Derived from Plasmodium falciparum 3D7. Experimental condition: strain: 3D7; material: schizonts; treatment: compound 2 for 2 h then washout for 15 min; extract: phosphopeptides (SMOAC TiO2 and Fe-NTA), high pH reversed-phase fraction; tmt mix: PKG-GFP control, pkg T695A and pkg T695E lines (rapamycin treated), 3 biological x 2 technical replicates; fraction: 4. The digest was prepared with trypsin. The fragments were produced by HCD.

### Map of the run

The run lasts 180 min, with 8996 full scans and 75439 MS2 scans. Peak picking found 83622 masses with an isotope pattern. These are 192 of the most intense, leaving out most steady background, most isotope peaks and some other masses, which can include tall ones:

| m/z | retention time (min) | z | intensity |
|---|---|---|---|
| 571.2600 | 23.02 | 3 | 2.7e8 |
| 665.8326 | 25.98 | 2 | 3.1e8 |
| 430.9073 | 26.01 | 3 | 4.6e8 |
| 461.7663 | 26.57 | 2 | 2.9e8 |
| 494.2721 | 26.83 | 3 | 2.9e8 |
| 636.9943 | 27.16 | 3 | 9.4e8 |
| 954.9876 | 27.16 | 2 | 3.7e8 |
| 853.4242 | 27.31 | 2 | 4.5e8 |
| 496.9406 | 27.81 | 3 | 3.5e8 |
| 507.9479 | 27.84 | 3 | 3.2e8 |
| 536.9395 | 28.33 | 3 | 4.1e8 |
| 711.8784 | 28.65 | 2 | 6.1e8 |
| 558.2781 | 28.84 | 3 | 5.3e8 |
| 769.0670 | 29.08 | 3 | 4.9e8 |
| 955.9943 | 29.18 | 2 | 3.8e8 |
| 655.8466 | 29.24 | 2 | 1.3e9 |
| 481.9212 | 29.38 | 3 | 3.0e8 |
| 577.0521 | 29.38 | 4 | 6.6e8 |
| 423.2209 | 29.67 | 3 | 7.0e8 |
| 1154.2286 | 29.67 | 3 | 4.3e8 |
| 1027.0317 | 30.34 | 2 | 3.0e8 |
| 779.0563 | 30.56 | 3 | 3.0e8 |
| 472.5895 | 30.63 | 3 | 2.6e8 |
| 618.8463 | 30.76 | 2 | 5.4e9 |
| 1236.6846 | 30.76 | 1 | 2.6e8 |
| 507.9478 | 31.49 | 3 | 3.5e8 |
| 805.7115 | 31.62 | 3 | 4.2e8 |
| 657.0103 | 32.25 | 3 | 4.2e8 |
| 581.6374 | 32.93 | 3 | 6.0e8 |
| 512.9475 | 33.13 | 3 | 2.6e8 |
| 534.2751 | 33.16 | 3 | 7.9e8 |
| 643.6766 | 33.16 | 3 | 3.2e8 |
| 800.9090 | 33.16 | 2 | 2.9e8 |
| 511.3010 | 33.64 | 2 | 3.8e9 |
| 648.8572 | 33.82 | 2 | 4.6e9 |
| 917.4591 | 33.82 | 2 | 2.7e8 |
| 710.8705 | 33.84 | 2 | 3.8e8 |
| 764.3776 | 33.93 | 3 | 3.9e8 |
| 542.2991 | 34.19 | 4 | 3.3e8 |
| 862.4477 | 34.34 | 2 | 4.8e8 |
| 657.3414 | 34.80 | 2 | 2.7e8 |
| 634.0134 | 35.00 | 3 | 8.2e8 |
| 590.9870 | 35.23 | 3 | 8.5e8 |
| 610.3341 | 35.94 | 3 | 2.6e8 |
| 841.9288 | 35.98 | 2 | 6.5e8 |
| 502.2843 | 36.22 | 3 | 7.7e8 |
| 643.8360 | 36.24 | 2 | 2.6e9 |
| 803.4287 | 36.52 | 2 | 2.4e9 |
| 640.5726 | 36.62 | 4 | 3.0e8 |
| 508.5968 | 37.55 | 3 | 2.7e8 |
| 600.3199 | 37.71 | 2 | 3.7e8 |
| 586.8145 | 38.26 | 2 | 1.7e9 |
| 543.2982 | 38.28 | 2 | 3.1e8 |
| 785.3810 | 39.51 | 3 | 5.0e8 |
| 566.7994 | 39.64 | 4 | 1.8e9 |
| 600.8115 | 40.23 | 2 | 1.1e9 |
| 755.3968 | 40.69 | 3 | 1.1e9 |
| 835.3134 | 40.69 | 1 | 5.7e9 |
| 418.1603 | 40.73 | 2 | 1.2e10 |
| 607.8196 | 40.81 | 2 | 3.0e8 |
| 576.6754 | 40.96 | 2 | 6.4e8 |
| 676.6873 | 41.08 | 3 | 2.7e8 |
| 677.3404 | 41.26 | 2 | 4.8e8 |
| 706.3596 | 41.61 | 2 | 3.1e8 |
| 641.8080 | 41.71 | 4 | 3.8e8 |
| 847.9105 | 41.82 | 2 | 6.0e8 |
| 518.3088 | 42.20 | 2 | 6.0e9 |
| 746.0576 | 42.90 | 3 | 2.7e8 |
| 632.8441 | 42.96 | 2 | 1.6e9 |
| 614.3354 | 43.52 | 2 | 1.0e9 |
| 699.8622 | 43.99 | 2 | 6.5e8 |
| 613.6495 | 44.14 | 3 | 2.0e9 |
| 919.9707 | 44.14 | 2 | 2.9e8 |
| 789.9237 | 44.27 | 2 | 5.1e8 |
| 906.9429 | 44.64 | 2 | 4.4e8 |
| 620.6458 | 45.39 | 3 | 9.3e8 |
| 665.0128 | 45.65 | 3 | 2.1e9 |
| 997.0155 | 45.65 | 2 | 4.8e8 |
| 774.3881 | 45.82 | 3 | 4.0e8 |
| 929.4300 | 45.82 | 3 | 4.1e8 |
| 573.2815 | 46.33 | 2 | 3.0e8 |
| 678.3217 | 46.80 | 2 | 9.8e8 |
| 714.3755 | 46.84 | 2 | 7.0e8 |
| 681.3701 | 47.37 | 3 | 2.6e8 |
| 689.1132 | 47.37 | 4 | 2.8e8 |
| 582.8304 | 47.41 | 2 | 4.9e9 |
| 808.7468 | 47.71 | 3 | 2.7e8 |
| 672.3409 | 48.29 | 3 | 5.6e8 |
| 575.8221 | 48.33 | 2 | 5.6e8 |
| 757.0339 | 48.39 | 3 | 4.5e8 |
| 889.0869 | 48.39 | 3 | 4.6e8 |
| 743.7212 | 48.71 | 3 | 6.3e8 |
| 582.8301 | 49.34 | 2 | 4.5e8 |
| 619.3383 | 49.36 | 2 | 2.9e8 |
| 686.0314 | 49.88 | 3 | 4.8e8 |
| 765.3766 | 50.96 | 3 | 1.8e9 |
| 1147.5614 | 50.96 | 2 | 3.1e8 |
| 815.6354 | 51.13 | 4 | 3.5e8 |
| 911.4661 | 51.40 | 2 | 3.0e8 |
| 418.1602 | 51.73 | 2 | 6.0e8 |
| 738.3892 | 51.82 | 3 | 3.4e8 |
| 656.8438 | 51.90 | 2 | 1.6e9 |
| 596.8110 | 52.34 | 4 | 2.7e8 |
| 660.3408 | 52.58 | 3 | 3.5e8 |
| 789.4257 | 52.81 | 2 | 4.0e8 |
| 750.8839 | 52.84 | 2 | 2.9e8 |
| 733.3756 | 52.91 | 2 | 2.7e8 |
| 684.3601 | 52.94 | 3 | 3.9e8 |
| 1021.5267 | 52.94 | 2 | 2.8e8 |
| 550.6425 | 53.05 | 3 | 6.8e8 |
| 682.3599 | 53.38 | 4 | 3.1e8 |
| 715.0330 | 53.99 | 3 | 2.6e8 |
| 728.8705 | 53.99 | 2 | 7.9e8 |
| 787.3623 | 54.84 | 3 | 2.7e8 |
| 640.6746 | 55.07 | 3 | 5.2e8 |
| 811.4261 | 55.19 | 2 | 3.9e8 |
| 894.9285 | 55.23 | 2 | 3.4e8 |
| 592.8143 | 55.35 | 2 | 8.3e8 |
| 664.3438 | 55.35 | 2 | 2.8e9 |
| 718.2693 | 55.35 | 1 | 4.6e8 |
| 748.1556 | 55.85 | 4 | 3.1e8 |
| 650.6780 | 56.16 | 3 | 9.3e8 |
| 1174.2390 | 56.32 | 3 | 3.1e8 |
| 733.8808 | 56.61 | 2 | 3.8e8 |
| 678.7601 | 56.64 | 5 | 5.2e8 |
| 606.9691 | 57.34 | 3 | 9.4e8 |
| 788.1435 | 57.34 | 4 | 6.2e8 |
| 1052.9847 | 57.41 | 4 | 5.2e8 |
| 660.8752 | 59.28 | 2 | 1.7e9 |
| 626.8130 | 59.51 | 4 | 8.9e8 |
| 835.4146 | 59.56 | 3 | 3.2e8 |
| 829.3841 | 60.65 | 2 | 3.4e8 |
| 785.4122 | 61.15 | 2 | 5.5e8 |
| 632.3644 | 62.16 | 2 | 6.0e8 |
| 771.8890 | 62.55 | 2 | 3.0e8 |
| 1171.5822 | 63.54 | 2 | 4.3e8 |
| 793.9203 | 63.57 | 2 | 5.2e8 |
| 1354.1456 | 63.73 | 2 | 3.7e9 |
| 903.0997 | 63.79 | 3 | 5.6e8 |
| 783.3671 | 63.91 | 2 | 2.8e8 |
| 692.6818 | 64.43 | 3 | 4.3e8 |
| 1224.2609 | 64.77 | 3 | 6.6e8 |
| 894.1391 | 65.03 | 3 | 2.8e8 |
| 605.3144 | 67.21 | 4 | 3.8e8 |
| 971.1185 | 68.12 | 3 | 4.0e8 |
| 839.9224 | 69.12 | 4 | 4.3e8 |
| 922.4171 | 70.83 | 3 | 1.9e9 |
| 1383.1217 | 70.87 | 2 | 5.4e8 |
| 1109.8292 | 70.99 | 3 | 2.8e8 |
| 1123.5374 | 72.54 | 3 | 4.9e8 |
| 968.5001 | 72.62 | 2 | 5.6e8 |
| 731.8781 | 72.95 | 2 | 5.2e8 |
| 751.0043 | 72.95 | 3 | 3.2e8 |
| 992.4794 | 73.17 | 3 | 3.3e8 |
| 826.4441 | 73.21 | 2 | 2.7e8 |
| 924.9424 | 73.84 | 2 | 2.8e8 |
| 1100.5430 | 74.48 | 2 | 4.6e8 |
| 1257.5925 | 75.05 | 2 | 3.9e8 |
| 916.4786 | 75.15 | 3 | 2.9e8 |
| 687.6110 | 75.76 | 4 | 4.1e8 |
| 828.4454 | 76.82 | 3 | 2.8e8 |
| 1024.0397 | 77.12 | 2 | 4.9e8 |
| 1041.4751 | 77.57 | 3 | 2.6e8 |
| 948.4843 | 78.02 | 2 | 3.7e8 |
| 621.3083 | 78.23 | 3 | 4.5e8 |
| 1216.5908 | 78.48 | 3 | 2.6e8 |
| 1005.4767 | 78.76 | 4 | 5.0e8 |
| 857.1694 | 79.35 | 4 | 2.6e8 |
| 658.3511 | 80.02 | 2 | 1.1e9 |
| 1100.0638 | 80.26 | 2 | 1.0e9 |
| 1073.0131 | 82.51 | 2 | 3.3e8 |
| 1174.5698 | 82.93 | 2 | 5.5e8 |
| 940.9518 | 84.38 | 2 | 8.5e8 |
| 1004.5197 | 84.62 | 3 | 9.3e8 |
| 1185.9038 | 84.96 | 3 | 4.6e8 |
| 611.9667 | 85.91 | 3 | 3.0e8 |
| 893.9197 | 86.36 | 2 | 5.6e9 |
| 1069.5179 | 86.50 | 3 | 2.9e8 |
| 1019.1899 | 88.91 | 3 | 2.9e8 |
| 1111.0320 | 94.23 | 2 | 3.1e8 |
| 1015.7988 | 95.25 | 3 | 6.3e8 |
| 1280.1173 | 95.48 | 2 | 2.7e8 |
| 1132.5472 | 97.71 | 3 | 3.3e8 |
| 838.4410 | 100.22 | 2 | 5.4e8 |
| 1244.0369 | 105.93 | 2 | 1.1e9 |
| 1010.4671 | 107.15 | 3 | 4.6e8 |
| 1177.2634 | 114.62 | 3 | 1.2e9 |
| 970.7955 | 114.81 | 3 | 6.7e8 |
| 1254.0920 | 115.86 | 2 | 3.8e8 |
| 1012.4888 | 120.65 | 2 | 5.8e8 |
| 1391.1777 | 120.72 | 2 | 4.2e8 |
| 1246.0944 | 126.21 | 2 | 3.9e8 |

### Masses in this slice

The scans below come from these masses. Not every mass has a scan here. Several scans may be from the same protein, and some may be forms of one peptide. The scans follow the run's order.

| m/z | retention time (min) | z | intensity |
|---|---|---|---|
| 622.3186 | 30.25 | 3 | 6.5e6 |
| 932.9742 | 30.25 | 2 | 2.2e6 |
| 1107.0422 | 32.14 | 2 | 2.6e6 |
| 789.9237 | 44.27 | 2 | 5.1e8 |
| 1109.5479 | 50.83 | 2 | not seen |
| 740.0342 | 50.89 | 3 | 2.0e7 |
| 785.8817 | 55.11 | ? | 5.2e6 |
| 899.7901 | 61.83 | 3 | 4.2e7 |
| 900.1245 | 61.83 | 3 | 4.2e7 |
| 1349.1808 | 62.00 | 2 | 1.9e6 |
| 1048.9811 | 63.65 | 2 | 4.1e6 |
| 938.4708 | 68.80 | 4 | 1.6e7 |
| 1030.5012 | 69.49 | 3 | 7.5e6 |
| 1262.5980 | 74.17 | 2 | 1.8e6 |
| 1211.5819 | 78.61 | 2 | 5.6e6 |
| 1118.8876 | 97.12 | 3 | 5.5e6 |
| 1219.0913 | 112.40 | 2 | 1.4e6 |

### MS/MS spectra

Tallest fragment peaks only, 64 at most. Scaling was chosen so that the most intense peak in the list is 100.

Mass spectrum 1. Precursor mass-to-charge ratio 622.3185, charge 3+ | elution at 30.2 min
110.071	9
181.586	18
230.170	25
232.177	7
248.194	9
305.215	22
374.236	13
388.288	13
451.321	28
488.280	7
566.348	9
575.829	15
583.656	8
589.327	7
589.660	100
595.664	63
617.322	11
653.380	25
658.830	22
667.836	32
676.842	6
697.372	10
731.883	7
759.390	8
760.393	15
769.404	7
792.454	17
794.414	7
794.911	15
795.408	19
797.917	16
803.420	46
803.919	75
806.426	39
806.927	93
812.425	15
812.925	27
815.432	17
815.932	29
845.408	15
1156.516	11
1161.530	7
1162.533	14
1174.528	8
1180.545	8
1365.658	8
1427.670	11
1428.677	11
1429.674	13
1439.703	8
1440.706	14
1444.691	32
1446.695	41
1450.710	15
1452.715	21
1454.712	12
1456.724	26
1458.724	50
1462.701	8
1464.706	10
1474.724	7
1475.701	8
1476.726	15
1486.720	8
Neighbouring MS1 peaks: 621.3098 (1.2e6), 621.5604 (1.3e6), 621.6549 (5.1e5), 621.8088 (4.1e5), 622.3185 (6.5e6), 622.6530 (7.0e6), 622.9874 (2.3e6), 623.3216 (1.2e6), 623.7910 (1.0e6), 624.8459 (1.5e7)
Peak identities: y1 +K(tmtpro) 451.321 | y2 +D 566.348 | y3 +S 653.380 | y7(2+) 575.829 | y9(2+) +NE 697.372 | y4-NH3 792.454 | b2-H3PO4 488.280 | b3-H3PO4 617.322 | b5-H3PO4 845.408 | b9-H3PO4(2+) 658.830 | parent-H3PO4(3+) 589.660 | intact tag 305.215
Likeliest peptide: (tmtpro)-S(ph)NENNIRSDK(tmtpro) (99%)
Protein: Heat shock factor-binding protein 1 (PF3D7_1120900, Q8IIF8)

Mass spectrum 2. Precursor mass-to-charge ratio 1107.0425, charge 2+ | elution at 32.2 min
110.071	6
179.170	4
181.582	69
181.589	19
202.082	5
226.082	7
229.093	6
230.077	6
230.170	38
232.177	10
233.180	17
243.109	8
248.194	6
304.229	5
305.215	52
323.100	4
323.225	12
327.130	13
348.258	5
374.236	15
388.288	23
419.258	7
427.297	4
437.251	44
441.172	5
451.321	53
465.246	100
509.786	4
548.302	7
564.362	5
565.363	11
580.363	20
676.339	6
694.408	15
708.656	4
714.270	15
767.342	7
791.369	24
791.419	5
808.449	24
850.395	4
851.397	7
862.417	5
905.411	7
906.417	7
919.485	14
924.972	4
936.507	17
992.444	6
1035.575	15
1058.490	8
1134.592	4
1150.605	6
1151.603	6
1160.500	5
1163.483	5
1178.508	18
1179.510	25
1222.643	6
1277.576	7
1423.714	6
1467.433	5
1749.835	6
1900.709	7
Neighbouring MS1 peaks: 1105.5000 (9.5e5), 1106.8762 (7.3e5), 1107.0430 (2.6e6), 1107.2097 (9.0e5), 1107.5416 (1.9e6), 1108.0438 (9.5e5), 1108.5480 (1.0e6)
Peak identities: y1 +K(tmtpro) 451.321 | y2 +E 580.363 | y3 +N 694.408 | y4 +N 808.449 | y5 +Q 936.507 | y6 +V 1035.575 | y7 +D 1150.605 | b1 +(tmtpro)-C(cam) 465.246 | b3 +PN 676.339 | b4 +D 791.369 | b5 +N 905.411 | b6 +S 992.444 | b8 +AD 1178.508 | b9 +V 1277.576 | y4-NH3 791.419 | y5-NH3 919.485 | b8-H2O 1160.500 | a1 437.251 | int NS 202.082 | int NN 229.093 | int ND 230.077 | int QN 243.109 | int PND 327.130 | int PNDN 441.172 | intact tag 305.215 | b5 13C 906.417 | y7 13C 1151.603 | b8 13C 1179.510
Likeliest peptide: (tmtpro)-C(cam)PNDNSADVQNNEK(tmtpro) (99%)
Protein: Uncharacterized protein (PF3D7_0308700, O77326)

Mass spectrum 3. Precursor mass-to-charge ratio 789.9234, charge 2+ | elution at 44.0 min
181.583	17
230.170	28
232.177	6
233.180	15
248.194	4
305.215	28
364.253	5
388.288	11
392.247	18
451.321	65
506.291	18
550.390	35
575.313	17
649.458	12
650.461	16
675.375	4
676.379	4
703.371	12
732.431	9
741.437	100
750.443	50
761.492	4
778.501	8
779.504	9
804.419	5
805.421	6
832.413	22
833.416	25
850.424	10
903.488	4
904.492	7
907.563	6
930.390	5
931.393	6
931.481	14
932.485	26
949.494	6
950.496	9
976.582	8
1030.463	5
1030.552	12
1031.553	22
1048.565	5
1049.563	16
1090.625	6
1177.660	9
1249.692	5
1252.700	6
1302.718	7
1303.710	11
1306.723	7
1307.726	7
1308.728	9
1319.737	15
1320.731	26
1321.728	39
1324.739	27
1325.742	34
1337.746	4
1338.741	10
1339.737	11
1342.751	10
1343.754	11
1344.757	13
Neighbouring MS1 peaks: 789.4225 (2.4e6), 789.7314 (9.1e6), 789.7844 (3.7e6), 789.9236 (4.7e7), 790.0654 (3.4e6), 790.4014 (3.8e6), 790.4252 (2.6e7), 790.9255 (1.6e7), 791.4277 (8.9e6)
Peak identities: y1 +K(tmtpro) 451.321 | y2 +V 550.390 | y3 +V 649.458 | y4 +E 778.501 | b1 +(tmtpro)-S 392.247 | b2 +N 506.291 | b5 +S(ph)QE 930.390 | b3-H3PO4 575.313 | b4-H3PO4 703.371 | b5-H3PO4 832.413 | b6-H3PO4 931.481 | b7-H3PO4 1030.552 | a1 364.253 | intact tag 305.215 | b5 13C 931.393
Likeliest peptide: (tmtpro)-SNS(ph)QEVVK(tmtpro) (99%)
Protein: Probable cytosolic iron-sulfur protein assembly protein CIAO1 homolog (PF3D7_1209400, Q8I5V5)

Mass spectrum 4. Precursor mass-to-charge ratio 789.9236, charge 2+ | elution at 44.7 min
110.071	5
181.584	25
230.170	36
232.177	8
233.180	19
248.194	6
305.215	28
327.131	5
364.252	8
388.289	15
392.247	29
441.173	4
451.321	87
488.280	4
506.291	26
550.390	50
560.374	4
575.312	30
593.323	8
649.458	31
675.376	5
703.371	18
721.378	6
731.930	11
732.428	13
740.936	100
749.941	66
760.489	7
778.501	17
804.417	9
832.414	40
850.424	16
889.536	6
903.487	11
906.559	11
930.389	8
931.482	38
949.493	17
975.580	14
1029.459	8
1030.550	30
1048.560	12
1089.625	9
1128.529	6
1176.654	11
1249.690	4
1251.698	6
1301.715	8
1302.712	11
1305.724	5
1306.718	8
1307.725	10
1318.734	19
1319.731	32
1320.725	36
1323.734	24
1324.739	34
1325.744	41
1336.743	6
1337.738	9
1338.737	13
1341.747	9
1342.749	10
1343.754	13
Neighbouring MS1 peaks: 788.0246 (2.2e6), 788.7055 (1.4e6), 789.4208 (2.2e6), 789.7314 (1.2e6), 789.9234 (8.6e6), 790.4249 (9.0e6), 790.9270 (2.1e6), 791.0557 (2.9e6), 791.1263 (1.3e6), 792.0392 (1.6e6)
Same precursor as scan 3. Recurring here: scan 3's b1, b2, b5, y1, y2, y3 and y4.
Peak identities: y1 +K(tmtpro) 451.321 | y2 +V 550.390 | y3 +V 649.458 | y4 +E 778.501 | y5 +Q 906.559 | b1 +(tmtpro)-S 392.247 | b2 +N 506.291 | b5 +S(ph)QE 930.389 | b6 +V 1029.459 | b7 +V 1128.529 | y4-H2O 760.489 | y5-NH3 889.536 | y6-H3PO4 975.580 | y7-H3PO4 1089.625 | b2-H2O 488.280 | b3-H3PO4 575.312 | b4-H3PO4 703.371 | b5-H3PO4 832.414 | b6-H3PO4 931.482 | b7-H3PO4 1030.550 | a1 364.252 | parent-H3PO4(2+) 740.936 | intact tag 305.215
Likeliest peptide: (tmtpro)-SNS(ph)QEVVK(tmtpro) (99%)
Protein: Probable cytosolic iron-sulfur protein assembly protein CIAO1 homolog (PF3D7_1209400, Q8I5V5)

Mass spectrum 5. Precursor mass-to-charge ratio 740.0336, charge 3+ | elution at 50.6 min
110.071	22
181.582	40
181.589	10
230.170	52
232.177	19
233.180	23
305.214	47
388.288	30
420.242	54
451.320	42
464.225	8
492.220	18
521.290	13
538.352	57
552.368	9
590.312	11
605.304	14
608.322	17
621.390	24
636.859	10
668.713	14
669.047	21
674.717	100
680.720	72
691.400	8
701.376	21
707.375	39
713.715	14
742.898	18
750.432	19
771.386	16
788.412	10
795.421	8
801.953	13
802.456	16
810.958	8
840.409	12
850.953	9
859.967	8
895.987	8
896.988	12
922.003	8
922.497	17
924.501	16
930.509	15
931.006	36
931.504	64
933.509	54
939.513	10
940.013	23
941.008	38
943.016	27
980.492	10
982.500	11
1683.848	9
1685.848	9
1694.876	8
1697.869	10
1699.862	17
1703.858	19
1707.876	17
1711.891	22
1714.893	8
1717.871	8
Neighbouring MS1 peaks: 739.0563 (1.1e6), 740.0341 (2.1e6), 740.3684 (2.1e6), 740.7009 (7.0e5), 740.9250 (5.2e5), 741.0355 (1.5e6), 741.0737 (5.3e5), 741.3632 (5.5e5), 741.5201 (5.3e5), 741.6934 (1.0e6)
Peak identities: y1 +K(tmtpro) 451.320 | y2 +S 538.352 | b1 +(tmtpro)-D 420.242 | b2 +T 521.290 | b3 +S 608.322 | b4 +Y 771.386 | y3-H3PO4 621.390 | y4-H3PO4 750.432 | b3-H2O 590.312 | b5-H3PO4 840.409 | b6-H3PO4(2+) 636.859 | b7-H3PO4(2+) 701.376 | parent-H3PO4(3+) 707.375 | intact tag 305.214
Likeliest peptide: (tmtpro)-DTSYS(ph)K(tmtpro)ET(ph)SK(tmtpro) (95%)
Protein: Probable cytosolic iron-sulfur protein assembly protein CIAO1 homolog (PF3D7_1209400, Q8I5V5)

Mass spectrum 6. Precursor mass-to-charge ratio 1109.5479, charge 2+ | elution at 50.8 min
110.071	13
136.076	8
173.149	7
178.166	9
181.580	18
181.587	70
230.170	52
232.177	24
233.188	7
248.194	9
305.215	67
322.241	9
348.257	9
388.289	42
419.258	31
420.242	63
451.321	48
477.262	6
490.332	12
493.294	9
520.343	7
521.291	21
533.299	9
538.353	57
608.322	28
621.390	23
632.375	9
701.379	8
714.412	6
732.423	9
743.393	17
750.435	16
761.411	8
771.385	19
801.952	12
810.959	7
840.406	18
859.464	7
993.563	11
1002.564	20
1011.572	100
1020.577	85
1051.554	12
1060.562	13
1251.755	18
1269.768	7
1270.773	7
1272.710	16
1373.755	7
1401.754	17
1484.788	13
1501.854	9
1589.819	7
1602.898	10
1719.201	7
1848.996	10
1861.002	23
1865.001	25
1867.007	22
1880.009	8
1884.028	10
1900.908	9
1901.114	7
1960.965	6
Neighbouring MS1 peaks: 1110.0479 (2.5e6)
The same neutral mass as scan 5, in a different charge state and at about the same time. The peaks in common include scan 5's b1, b2, b3, b4, y1 and y2.
Peak identities: y1 +K(tmtpro) 451.321 | y2 +S 538.353 | b1 +(tmtpro)-D 420.242 | b2 +T 521.291 | b3 +S 608.322 | b4 +Y 771.385 | y2-H2O 520.343 | y3-H3PO4 621.390 | y4-H3PO4 750.435 | b5-H3PO4 840.406 | b6-H3PO4 1272.710 | b7-H3PO4 1401.754 | b7-H3PO4(2+) 701.379 | a2 493.294 | a4 743.393 | parent-H3PO4(2+) 1060.562 | immonium Y 136.076 | intact tag 305.215
Likeliest peptide: (tmtpro)-DTSYS(ph)K(tmtpro)ET(ph)SK(tmtpro) (90%); or (tmtpro)-DTSYS(ph)K(tmtpro)ETS(ph)K(tmtpro) (5%)
Protein: Probable cytosolic iron-sulfur protein assembly protein CIAO1 homolog (PF3D7_1209400, Q8I5V5)

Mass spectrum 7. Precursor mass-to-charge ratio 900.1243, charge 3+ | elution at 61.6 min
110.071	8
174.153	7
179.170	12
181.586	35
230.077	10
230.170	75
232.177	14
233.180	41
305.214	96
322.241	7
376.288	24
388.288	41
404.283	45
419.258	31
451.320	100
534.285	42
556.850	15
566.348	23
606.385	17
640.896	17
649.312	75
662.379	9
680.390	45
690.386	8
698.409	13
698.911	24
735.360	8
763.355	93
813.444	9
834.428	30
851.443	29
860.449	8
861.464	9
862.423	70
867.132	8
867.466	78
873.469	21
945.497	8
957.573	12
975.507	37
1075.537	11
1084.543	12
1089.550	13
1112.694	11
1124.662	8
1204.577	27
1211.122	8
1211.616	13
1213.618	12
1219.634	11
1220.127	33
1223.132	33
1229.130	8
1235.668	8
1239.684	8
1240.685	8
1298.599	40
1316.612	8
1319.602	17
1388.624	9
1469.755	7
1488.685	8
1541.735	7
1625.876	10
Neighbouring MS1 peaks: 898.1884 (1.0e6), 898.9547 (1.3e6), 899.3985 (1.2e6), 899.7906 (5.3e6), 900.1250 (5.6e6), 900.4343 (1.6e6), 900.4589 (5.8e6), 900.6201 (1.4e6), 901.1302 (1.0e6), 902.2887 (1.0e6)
Peak identities: y1 +K(tmtpro) 451.320 | y2 +D 566.348 | y3 +N 680.390 | y4 +K(tmtpro) 1112.694 | y4(2+) 556.850 | y5(2+) +V 606.385 | b1 +(tmtpro)-N 419.258 | b2 +D 534.285 | b3 +D 649.312 | b4 +N 763.355 | b5 +V 862.423 | b6 +I 975.507 | b7 +N 1089.550 | b8 +D 1204.577 | b9 +D 1319.602 | y3-H2O 662.379 | y6-H3PO4(2+) 640.896 | y7-H3PO4(2+) 698.409 | b10-H3PO4 1388.624 | a4 735.360 | a5 834.428 | parent-H3PO4(3+) 867.132 | int DN 230.077 | intact tag 305.214 | y7-H3PO4(2+) 13C 698.911 | parent-H3PO4(3+) 13C 867.466
Likeliest peptide: (tmtpro)-NDDNVINDDS(ph)VK(tmtpro)NDK(tmtpro) at M+1 (99%)
Protein: Probable cytosolic iron-sulfur protein assembly protein CIAO1 homolog (PF3D7_1209400, Q8I5V5)

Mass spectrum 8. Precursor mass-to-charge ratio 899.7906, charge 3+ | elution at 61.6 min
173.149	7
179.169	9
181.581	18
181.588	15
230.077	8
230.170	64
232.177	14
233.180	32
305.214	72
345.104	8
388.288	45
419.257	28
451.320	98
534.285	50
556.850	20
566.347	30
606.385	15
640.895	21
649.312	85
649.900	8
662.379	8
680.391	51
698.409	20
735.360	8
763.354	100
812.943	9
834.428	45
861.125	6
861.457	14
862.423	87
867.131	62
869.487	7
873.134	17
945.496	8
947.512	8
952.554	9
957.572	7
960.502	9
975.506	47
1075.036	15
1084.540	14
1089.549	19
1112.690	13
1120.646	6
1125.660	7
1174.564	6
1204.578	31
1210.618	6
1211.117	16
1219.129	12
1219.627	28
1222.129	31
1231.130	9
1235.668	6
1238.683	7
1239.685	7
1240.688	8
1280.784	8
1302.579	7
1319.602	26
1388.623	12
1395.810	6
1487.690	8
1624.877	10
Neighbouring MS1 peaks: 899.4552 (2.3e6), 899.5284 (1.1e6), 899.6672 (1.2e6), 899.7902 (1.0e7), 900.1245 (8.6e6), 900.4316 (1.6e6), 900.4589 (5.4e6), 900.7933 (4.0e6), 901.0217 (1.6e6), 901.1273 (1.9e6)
Peak identities: y1 +K(tmtpro) 451.320 | y2 +D 566.347 | y3 +N 680.391 | y4 +K(tmtpro) 1112.690 | y4(2+) 556.850 | y5(2+) +V 606.385 | b1 +(tmtpro)-N 419.257 | b2 +D 534.285 | b3 +D 649.312 | b4 +N 763.354 | b5 +V 862.423 | b6 +I 975.506 | b7 +N 1089.549 | b8 +D 1204.578 | b9 +D 1319.602 | y3-H2O 662.379 | y6-H3PO4 1280.784 | y6-H3PO4(2+) 640.895 | y7-H3PO4 1395.810 | y7-H3PO4(2+) 698.409 | y9-H3PO4 1624.877 | y9-H3PO4(2+) 812.943 | y10-H3PO4(2+) 869.487 | b9-NH3 1302.579 | b10-H3PO4 1388.623 | b11-H3PO4 1487.690 | b12-H3PO4(2+) 960.502 | b14-H3PO4(2+) 1075.036 | a4 735.360 | a5 834.428 | a6 947.512 | parent-H3PO4(3+) 867.131 | int DN 230.077 | int DDN 345.104 | intact tag 305.214
Likeliest peptide: (tmtpro)-NDDNVINDDS(ph)VK(tmtpro)NDK(tmtpro) (99%)
Protein: Probable cytosolic iron-sulfur protein assembly protein CIAO1 homolog (PF3D7_1209400, Q8I5V5)

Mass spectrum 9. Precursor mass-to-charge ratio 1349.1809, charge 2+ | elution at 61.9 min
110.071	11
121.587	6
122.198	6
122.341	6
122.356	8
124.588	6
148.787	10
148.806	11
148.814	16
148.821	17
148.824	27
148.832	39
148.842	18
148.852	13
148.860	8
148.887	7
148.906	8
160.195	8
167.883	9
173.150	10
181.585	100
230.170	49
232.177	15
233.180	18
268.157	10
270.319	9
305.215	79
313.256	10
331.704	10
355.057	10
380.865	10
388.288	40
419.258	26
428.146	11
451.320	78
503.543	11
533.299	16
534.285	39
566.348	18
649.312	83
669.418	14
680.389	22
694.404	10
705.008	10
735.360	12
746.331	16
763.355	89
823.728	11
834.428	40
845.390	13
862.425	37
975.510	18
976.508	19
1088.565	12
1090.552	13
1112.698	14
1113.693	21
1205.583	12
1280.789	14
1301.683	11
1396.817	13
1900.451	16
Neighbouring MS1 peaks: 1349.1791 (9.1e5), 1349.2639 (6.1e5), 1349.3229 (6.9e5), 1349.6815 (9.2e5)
The same neutral mass as scan 8, at another charge and at about the same time. Recurring here: that scan's b3, b4, b5, b6, y1, y2, y3 and y4.
Peak identities: y1 +K(tmtpro) 451.320 | y2 +D 566.348 | y3 +N 680.389 | y4 +K(tmtpro) 1112.698 | b1 +(tmtpro)-N 419.258 | b2 +D 534.285 | b3 +D 649.312 | b4 +N 763.355 | b5 +V 862.425 | b6 +I 975.510 | y6-H3PO4 1280.789 | b4-NH3 746.331 | b5-NH3 845.390 | a4 735.360 | a5 834.428 | intact tag 305.215 | b6 13C 976.508
Likeliest peptide: (tmtpro)-NDDNVINDDS(ph)VK(tmtpro)NDK(tmtpro) (99%)
Protein: Probable cytosolic iron-sulfur protein assembly protein CIAO1 homolog (PF3D7_1209400, Q8I5V5)

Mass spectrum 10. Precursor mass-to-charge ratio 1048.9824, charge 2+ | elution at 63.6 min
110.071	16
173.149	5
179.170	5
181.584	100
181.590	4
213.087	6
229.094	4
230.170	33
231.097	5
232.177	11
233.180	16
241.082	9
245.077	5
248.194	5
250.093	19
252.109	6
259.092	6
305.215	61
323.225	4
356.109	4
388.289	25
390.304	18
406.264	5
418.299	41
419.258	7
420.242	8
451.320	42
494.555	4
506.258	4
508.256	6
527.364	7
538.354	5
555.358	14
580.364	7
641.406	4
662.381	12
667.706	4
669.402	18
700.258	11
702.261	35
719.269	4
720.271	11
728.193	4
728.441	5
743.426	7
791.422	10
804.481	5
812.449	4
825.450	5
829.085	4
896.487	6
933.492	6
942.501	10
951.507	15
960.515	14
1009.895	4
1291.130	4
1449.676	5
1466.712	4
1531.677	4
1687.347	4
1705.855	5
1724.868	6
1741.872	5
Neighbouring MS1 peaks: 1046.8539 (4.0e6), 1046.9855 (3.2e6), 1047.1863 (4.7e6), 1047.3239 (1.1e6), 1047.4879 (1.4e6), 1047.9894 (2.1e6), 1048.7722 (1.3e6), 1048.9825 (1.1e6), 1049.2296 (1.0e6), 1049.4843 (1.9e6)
Peak identities: y1 +K(tmtpro) 451.320 | y2 +E 580.364 | y3 +Y 743.426 | b1 +(tmtpro)-L 418.299 | b2 +H 555.358 | b3 +N 669.402 | y4-H3PO4 812.449 | b5-H3PO4 825.450 | a1 390.304 | a2 527.364 | a3 641.406 | immonium H 110.071 | intact tag 305.215
Likeliest peptide: (tmtpro)-LHNSS(ph)YTS(ph)YEK(tmtpro) (30%); or (tmtpro)-LHNS(ph)SYTS(ph)YEK(tmtpro) (25%); or (tmtpro)-LHNSSYT(ph)S(ph)YEK(tmtpro) (15%); or (tmtpro)-LHNSSY(ph)TS(ph)YEK(tmtpro) (10%)
Protein: Uncharacterized protein (PF3D7_0308700, O77326)

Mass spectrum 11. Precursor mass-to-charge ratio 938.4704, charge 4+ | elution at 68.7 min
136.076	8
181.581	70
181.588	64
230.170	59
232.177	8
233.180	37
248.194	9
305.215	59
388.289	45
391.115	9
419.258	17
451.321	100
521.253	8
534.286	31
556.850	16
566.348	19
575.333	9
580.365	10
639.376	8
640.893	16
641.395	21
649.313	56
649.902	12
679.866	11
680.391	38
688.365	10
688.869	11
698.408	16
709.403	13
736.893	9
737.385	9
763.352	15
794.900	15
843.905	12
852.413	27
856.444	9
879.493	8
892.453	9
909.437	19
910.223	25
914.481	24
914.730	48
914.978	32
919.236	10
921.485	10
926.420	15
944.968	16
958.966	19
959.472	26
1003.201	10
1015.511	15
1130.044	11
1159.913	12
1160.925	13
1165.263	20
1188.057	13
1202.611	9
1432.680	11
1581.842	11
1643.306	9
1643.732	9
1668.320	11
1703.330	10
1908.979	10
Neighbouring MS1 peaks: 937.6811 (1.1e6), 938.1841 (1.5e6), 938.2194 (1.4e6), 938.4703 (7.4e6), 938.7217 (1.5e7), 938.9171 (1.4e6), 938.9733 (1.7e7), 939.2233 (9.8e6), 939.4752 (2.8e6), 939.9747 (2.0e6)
Compared with scan 8, the neutral mass is about 1053.50 Da heavier. The peaks in common include scan 8's b1, b2, b3, b4, y1, y2, y3 and y4(2+).
Peak identities: y1 +K(tmtpro) 451.321 | y2 +D 566.348 | y3 +N 680.391 | y4(2+) +K(tmtpro) 556.850 | b1 +(tmtpro)-N 419.258 | b2 +D 534.286 | b3 +D 649.313 | b4 +N 763.352 | b5 +Y 926.420 | b6(2+) +K(tmtpro) 679.866 | b7(2+) +N 736.893 | y6-H3PO4(2+) 640.893 | y7-H3PO4(2+) 698.408 | immonium Y 136.076 | intact tag 305.215 | y6-H3PO4(2+) 13C 641.395
Likeliest peptide: (tmtpro)-NDDNYK(tmtpro)NDDNVINDDS(ph)VK(tmtpro)NDK(tmtpro) (99%)
Protein: Probable cytosolic iron-sulfur protein assembly protein CIAO1 homolog (PF3D7_1209400, Q8I5V5)

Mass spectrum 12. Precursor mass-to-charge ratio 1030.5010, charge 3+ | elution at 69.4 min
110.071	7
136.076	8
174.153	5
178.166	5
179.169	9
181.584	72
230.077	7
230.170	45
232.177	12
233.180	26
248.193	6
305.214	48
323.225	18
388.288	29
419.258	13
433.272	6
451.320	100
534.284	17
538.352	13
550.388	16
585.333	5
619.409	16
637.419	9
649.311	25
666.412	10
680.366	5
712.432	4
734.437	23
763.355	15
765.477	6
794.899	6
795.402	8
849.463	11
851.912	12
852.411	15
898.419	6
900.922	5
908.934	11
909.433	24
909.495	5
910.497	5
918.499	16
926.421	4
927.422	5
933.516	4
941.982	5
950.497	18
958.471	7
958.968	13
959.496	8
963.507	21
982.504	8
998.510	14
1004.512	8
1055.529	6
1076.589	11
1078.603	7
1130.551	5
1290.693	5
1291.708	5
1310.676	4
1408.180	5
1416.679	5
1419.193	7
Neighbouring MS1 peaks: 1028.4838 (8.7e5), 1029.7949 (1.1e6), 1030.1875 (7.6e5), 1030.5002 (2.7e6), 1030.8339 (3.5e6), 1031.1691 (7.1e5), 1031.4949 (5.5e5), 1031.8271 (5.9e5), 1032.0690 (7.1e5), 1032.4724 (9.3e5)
Against scan 11, the neutral mass is about 661.37 Da lighter. The peaks in common include scan 11's b1, b2, b3, b4, b5 and y1.
Peak identities: y1 +K(tmtpro) 451.320 | y2 +V 550.388 | b1 +(tmtpro)-N 419.258 | b2 +D 534.284 | b3 +D 649.311 | b4 +N 763.355 | b5 +Y 926.421 | b9(2+) 851.912 | b10(2+) +N 908.934 | b11(2+) +V 958.471 | y3-H3PO4 619.409 | y4-H3PO4 734.437 | y5-H3PO4 849.463 | y6-H3PO4 963.507 | y7-H3PO4 1076.589 | a5 898.419 | immonium Y 136.076 | intact tag 305.214 | b9(2+) 13C 852.411 | b5 13C 927.422 | b11(2+) 13C 958.968
Likeliest peptide: (tmtpro)-NDDNYK(tmtpro)NDDNVINDDS(ph)VK(tmtpro) (99%)
Protein: Probable cytosolic iron-sulfur protein assembly protein CIAO1 homolog (PF3D7_1209400, Q8I5V5)

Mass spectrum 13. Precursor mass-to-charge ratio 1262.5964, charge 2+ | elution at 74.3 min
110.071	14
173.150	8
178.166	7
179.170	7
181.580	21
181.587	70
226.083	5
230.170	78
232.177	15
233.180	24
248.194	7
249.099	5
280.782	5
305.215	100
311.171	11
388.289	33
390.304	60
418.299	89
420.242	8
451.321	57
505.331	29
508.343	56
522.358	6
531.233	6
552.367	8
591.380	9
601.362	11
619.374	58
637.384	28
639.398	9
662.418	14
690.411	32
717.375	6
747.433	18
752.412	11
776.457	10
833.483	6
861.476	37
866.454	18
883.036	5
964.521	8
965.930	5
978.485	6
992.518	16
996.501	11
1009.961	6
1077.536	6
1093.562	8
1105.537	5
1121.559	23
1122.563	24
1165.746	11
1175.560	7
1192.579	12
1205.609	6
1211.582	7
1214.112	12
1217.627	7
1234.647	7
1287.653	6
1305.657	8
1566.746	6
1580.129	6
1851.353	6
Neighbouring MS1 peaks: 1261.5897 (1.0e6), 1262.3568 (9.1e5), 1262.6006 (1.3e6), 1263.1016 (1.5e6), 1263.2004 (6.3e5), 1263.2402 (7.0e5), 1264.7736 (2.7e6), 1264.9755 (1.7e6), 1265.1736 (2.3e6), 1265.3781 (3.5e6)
Peak identities: y1 +K(tmtpro) 451.321 | y2 +G 508.343 | y3 +E 637.384 | y4 +D 752.412 | y5 +N 866.454 | b1 +(tmtpro)-I 418.299 | b2 +S 505.331 | b3 +N 619.374 | b4 +A 690.411 | b5 +G 747.433 | b6 +N 861.476 | b7 +M 992.518 | b8 +E 1121.559 | b9 +I 1234.647 | y7-H2O 1105.537 | y8-H3PO4 1192.579 | y9-H3PO4 1305.657 | b3-H2O 601.362 | b9-NH3 1217.627 | a1 390.304 | a3 591.380 | a4 662.418 | a6 833.483 | a7 964.521 | a8 1093.562 | intact tag 305.215 | b8 13C 1122.563
Likeliest peptide: (tmtpro)-ISNAGNMEIS(ph)QENDEGK(tmtpro) (99%)
Protein: TFIIS N-terminal domain-containing protein (PF3D7_0905800, Q8I391)

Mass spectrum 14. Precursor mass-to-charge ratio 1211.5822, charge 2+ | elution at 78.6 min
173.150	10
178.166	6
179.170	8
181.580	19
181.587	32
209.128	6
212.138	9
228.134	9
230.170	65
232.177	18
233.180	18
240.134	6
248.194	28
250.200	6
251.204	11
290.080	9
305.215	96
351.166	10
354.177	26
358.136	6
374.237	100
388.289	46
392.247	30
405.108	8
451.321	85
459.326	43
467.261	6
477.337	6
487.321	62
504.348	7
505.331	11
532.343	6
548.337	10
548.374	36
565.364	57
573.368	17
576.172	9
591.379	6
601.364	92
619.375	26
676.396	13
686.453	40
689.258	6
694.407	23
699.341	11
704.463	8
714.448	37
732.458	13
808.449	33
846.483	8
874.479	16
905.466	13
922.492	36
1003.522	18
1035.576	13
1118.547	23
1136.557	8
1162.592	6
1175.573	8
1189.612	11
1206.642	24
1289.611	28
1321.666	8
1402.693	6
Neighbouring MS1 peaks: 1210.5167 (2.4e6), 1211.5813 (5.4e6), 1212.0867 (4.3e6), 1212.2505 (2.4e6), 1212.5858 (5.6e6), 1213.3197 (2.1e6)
Peak identities: y1 +K(tmtpro) 451.321 | y2 +N 565.364 | y3 +E 694.407 | y4 +N 808.449 | y5 +N 922.492 | y6 +I 1035.576 | y8 +GN 1206.642 | y9 +D 1321.666 | b3 +(tmtpro)-S(ph)IN 699.341 | y2-NH3 548.337 | y3-H2O 676.396 | y5-NH3 905.466 | y8-NH3 1189.612 | b2-H3PO4 487.321 | b3-H3PO4 601.364 | b4-H3PO4 714.448 | b5-H3PO4 874.479 | b6-H3PO4 1003.522 | b7-H3PO4 1118.547 | b8-H3PO4 1175.573 | b9-H3PO4 1289.611 | b10-H3PO4 1402.693 | parent-H3PO4(2+) 1162.592 | int IN 228.134 | int C(cam)E 290.080 | int NNE 358.136 | int C(cam)ED 405.108 | intact tag 305.215
Likeliest peptide: (tmtpro)-S(ph)INIC(cam)EDGNINNENK(tmtpro) (99%)
Protein: TFIIS N-terminal domain-containing protein (PF3D7_0905800, Q8I391)

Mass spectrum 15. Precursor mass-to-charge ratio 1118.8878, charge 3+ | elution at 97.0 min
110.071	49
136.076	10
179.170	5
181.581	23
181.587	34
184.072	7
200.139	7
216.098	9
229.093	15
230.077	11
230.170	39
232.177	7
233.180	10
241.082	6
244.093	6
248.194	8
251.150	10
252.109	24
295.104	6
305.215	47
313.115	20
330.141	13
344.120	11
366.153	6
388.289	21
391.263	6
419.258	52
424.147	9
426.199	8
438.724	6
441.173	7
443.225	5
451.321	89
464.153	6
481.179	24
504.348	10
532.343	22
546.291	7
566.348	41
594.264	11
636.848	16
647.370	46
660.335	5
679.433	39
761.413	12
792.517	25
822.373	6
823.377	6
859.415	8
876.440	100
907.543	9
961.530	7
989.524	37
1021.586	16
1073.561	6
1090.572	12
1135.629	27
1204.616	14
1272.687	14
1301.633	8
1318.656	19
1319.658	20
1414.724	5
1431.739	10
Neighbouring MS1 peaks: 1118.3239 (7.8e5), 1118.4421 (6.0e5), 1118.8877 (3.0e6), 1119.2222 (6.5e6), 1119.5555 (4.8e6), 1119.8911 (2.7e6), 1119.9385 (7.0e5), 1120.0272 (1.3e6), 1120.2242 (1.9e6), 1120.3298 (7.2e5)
Peak identities: y1 +K(tmtpro) 451.321 | y2 +D 566.348 | y3 +L 679.433 | y4 +I 792.517 | y5 +D 907.543 | y6 +N 1021.586 | y7 +N 1135.629 | y8 +H 1272.687 | y8(2+) 636.848 | b1 +(tmtpro)-N 419.258 | b2 +L 532.343 | b3 +D 647.370 | b4 +N 761.413 | b5 +D 876.440 | b6 +I 989.524 | b7 +T 1090.572 | b8 +N 1204.616 | b9 +N 1318.656 | b10 +I 1431.739 | b5-NH3 859.415 | b9-NH3 1301.633 | b10-NH3 1414.724 | a1 391.263 | a2 504.348 | a6 961.530 | int TN 216.098 | int NN 229.093 | int DN 230.077 | int DQ 244.093 | int IH 251.150 | int HN 252.109 | int TNN 330.141 | int NND 344.120 | int HNN 366.153 | int ITNN 443.225 | int HNND 481.179 | immonium H 110.071 | intact tag 305.215 | b9 13C 1319.658
Likeliest peptide: (tmtpro)-NLDNDITNNIQS(ph)DQIHNNDILDK(tmtpro) (99%)
Protein: Probable cytosolic iron-sulfur protein assembly protein CIAO1 homolog (PF3D7_1209400, Q8I5V5)

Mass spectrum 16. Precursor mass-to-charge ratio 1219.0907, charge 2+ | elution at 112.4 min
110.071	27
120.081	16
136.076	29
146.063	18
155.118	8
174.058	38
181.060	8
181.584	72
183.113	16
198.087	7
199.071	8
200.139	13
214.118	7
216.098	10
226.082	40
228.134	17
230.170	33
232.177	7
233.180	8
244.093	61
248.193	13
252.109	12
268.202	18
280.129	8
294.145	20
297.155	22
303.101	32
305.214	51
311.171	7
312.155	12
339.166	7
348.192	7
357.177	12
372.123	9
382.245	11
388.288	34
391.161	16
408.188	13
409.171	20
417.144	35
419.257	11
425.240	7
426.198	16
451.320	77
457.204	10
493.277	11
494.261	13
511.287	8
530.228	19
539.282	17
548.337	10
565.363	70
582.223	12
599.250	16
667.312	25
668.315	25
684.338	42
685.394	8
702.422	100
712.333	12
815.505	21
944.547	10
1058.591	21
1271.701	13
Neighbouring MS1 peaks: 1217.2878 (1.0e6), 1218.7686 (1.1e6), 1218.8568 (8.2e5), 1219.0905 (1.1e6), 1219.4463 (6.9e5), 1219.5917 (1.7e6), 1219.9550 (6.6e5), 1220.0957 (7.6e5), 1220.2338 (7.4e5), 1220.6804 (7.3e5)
Peak identities: y1 +K(tmtpro) 451.320 | y2 +N 565.363 | y3 +H 702.422 | y4 +I 815.505 | y5 +E 944.547 | y6 +N 1058.591 | y8 +NV 1271.701 | b1 +(ac)-M 174.058 | b2 +E 303.101 | b3 +N 417.144 | b4 +I 530.228 | y2-NH3 548.337 | y3-NH3 685.394 | b5-H3PO4 599.250 | b6-H3PO4 712.333 | a1 146.063 | int ENI-H2O 339.166 | int ENI 357.177 | int NVNE 457.204 | immonium H 110.071 | intact tag 305.214
Likeliest peptide: (ac)-MENIS(ph)IENINVNEIHNK(tmtpro) (99%)
Protein: TFIIS N-terminal domain-containing protein (PF3D7_0905800, Q8I391)

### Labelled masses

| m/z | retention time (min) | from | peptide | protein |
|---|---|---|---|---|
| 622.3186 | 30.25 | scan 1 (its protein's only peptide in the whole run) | (tmtpro)-S(ph)NENNIRSDK(tmtpro) | Heat shock factor-binding protein 1 (Q8IIF8) (rests on one peptide) |
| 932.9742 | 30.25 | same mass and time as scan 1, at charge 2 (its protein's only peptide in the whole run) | (tmtpro)-S(ph)NENNIRSDK(tmtpro) | Heat shock factor-binding protein 1 (Q8IIF8) (rests on one peptide) |
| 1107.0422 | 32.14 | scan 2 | (tmtpro)-C(cam)PNDNSADVQNNEK(tmtpro) | Uncharacterized protein (O77326) |
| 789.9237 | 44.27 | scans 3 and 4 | (tmtpro)-SNS(ph)QEVVK(tmtpro) | Probable cytosolic iron-sulfur protein assembly protein CIAO1 homolog (Q8I5V5) |
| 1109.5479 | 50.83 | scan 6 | (tmtpro)-DTSYS(ph)K(tmtpro)ET(ph)SK(tmtpro) (site uncertain) | Probable cytosolic iron-sulfur protein assembly protein CIAO1 homolog (Q8I5V5) |
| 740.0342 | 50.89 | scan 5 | (tmtpro)-DTSYS(ph)K(tmtpro)ET(ph)SK(tmtpro) | Probable cytosolic iron-sulfur protein assembly protein CIAO1 homolog (Q8I5V5) |
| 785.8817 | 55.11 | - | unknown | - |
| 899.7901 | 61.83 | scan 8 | (tmtpro)-NDDNVINDDS(ph)VK(tmtpro)NDK(tmtpro) | Probable cytosolic iron-sulfur protein assembly protein CIAO1 homolog (Q8I5V5) |
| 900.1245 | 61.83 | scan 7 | (tmtpro)-NDDNVINDDS(ph)VK(tmtpro)NDK(tmtpro) at M+1 | Probable cytosolic iron-sulfur protein assembly protein CIAO1 homolog (Q8I5V5) |
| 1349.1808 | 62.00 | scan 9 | (tmtpro)-NDDNVINDDS(ph)VK(tmtpro)NDK(tmtpro) | Probable cytosolic iron-sulfur protein assembly protein CIAO1 homolog (Q8I5V5) |
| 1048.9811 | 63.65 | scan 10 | (tmtpro)-LHNSS(ph)YTS(ph)YEK(tmtpro) (site uncertain) | Uncharacterized protein (O77326) |
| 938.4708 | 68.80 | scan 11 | (tmtpro)-NDDNYK(tmtpro)NDDNVINDDS(ph)VK(tmtpro)NDK(tmtpro) | Probable cytosolic iron-sulfur protein assembly protein CIAO1 homolog (Q8I5V5) |
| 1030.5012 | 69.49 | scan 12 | (tmtpro)-NDDNYK(tmtpro)NDDNVINDDS(ph)VK(tmtpro) | Probable cytosolic iron-sulfur protein assembly protein CIAO1 homolog (Q8I5V5) |
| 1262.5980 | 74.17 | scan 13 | (tmtpro)-ISNAGNMEIS(ph)QENDEGK(tmtpro) | TFIIS N-terminal domain-containing protein (Q8I391) |
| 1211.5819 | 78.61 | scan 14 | (tmtpro)-S(ph)INIC(cam)EDGNINNENK(tmtpro) | TFIIS N-terminal domain-containing protein (Q8I391) |
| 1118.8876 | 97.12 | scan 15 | (tmtpro)-NLDNDITNNIQS(ph)DQIHNNDILDK(tmtpro) | Probable cytosolic iron-sulfur protein assembly protein CIAO1 homolog (Q8I5V5) |
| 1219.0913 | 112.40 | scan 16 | (ac)-MENIS(ph)IENINVNEIHNK(tmtpro) | TFIIS N-terminal domain-containing protein (Q8I391) |

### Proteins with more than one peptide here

- Scans 2 and 10: 2 peptides of Uncharacterized protein (PF3D7_0308700, O77326). These scans cover residues 189-202 and 320-330 of its 492 residues.
- Scans 3, 4, 5, 6, 7, 8, 9, 11, 12 and 15: 6 peptides of Probable cytosolic iron-sulfur protein assembly protein CIAO1 homolog (PF3D7_1209400, Q8I5V5). These scans cover residues 252-272, 412-421, 506-513 and 623-645 of its 792 residues.
- Scans 13, 14 and 16: 3 peptides of TFIIS N-terminal domain-containing protein (PF3D7_0905800, Q8I391). These scans cover residues 1-17, 63-79 and 157-171 of its 1197 residues.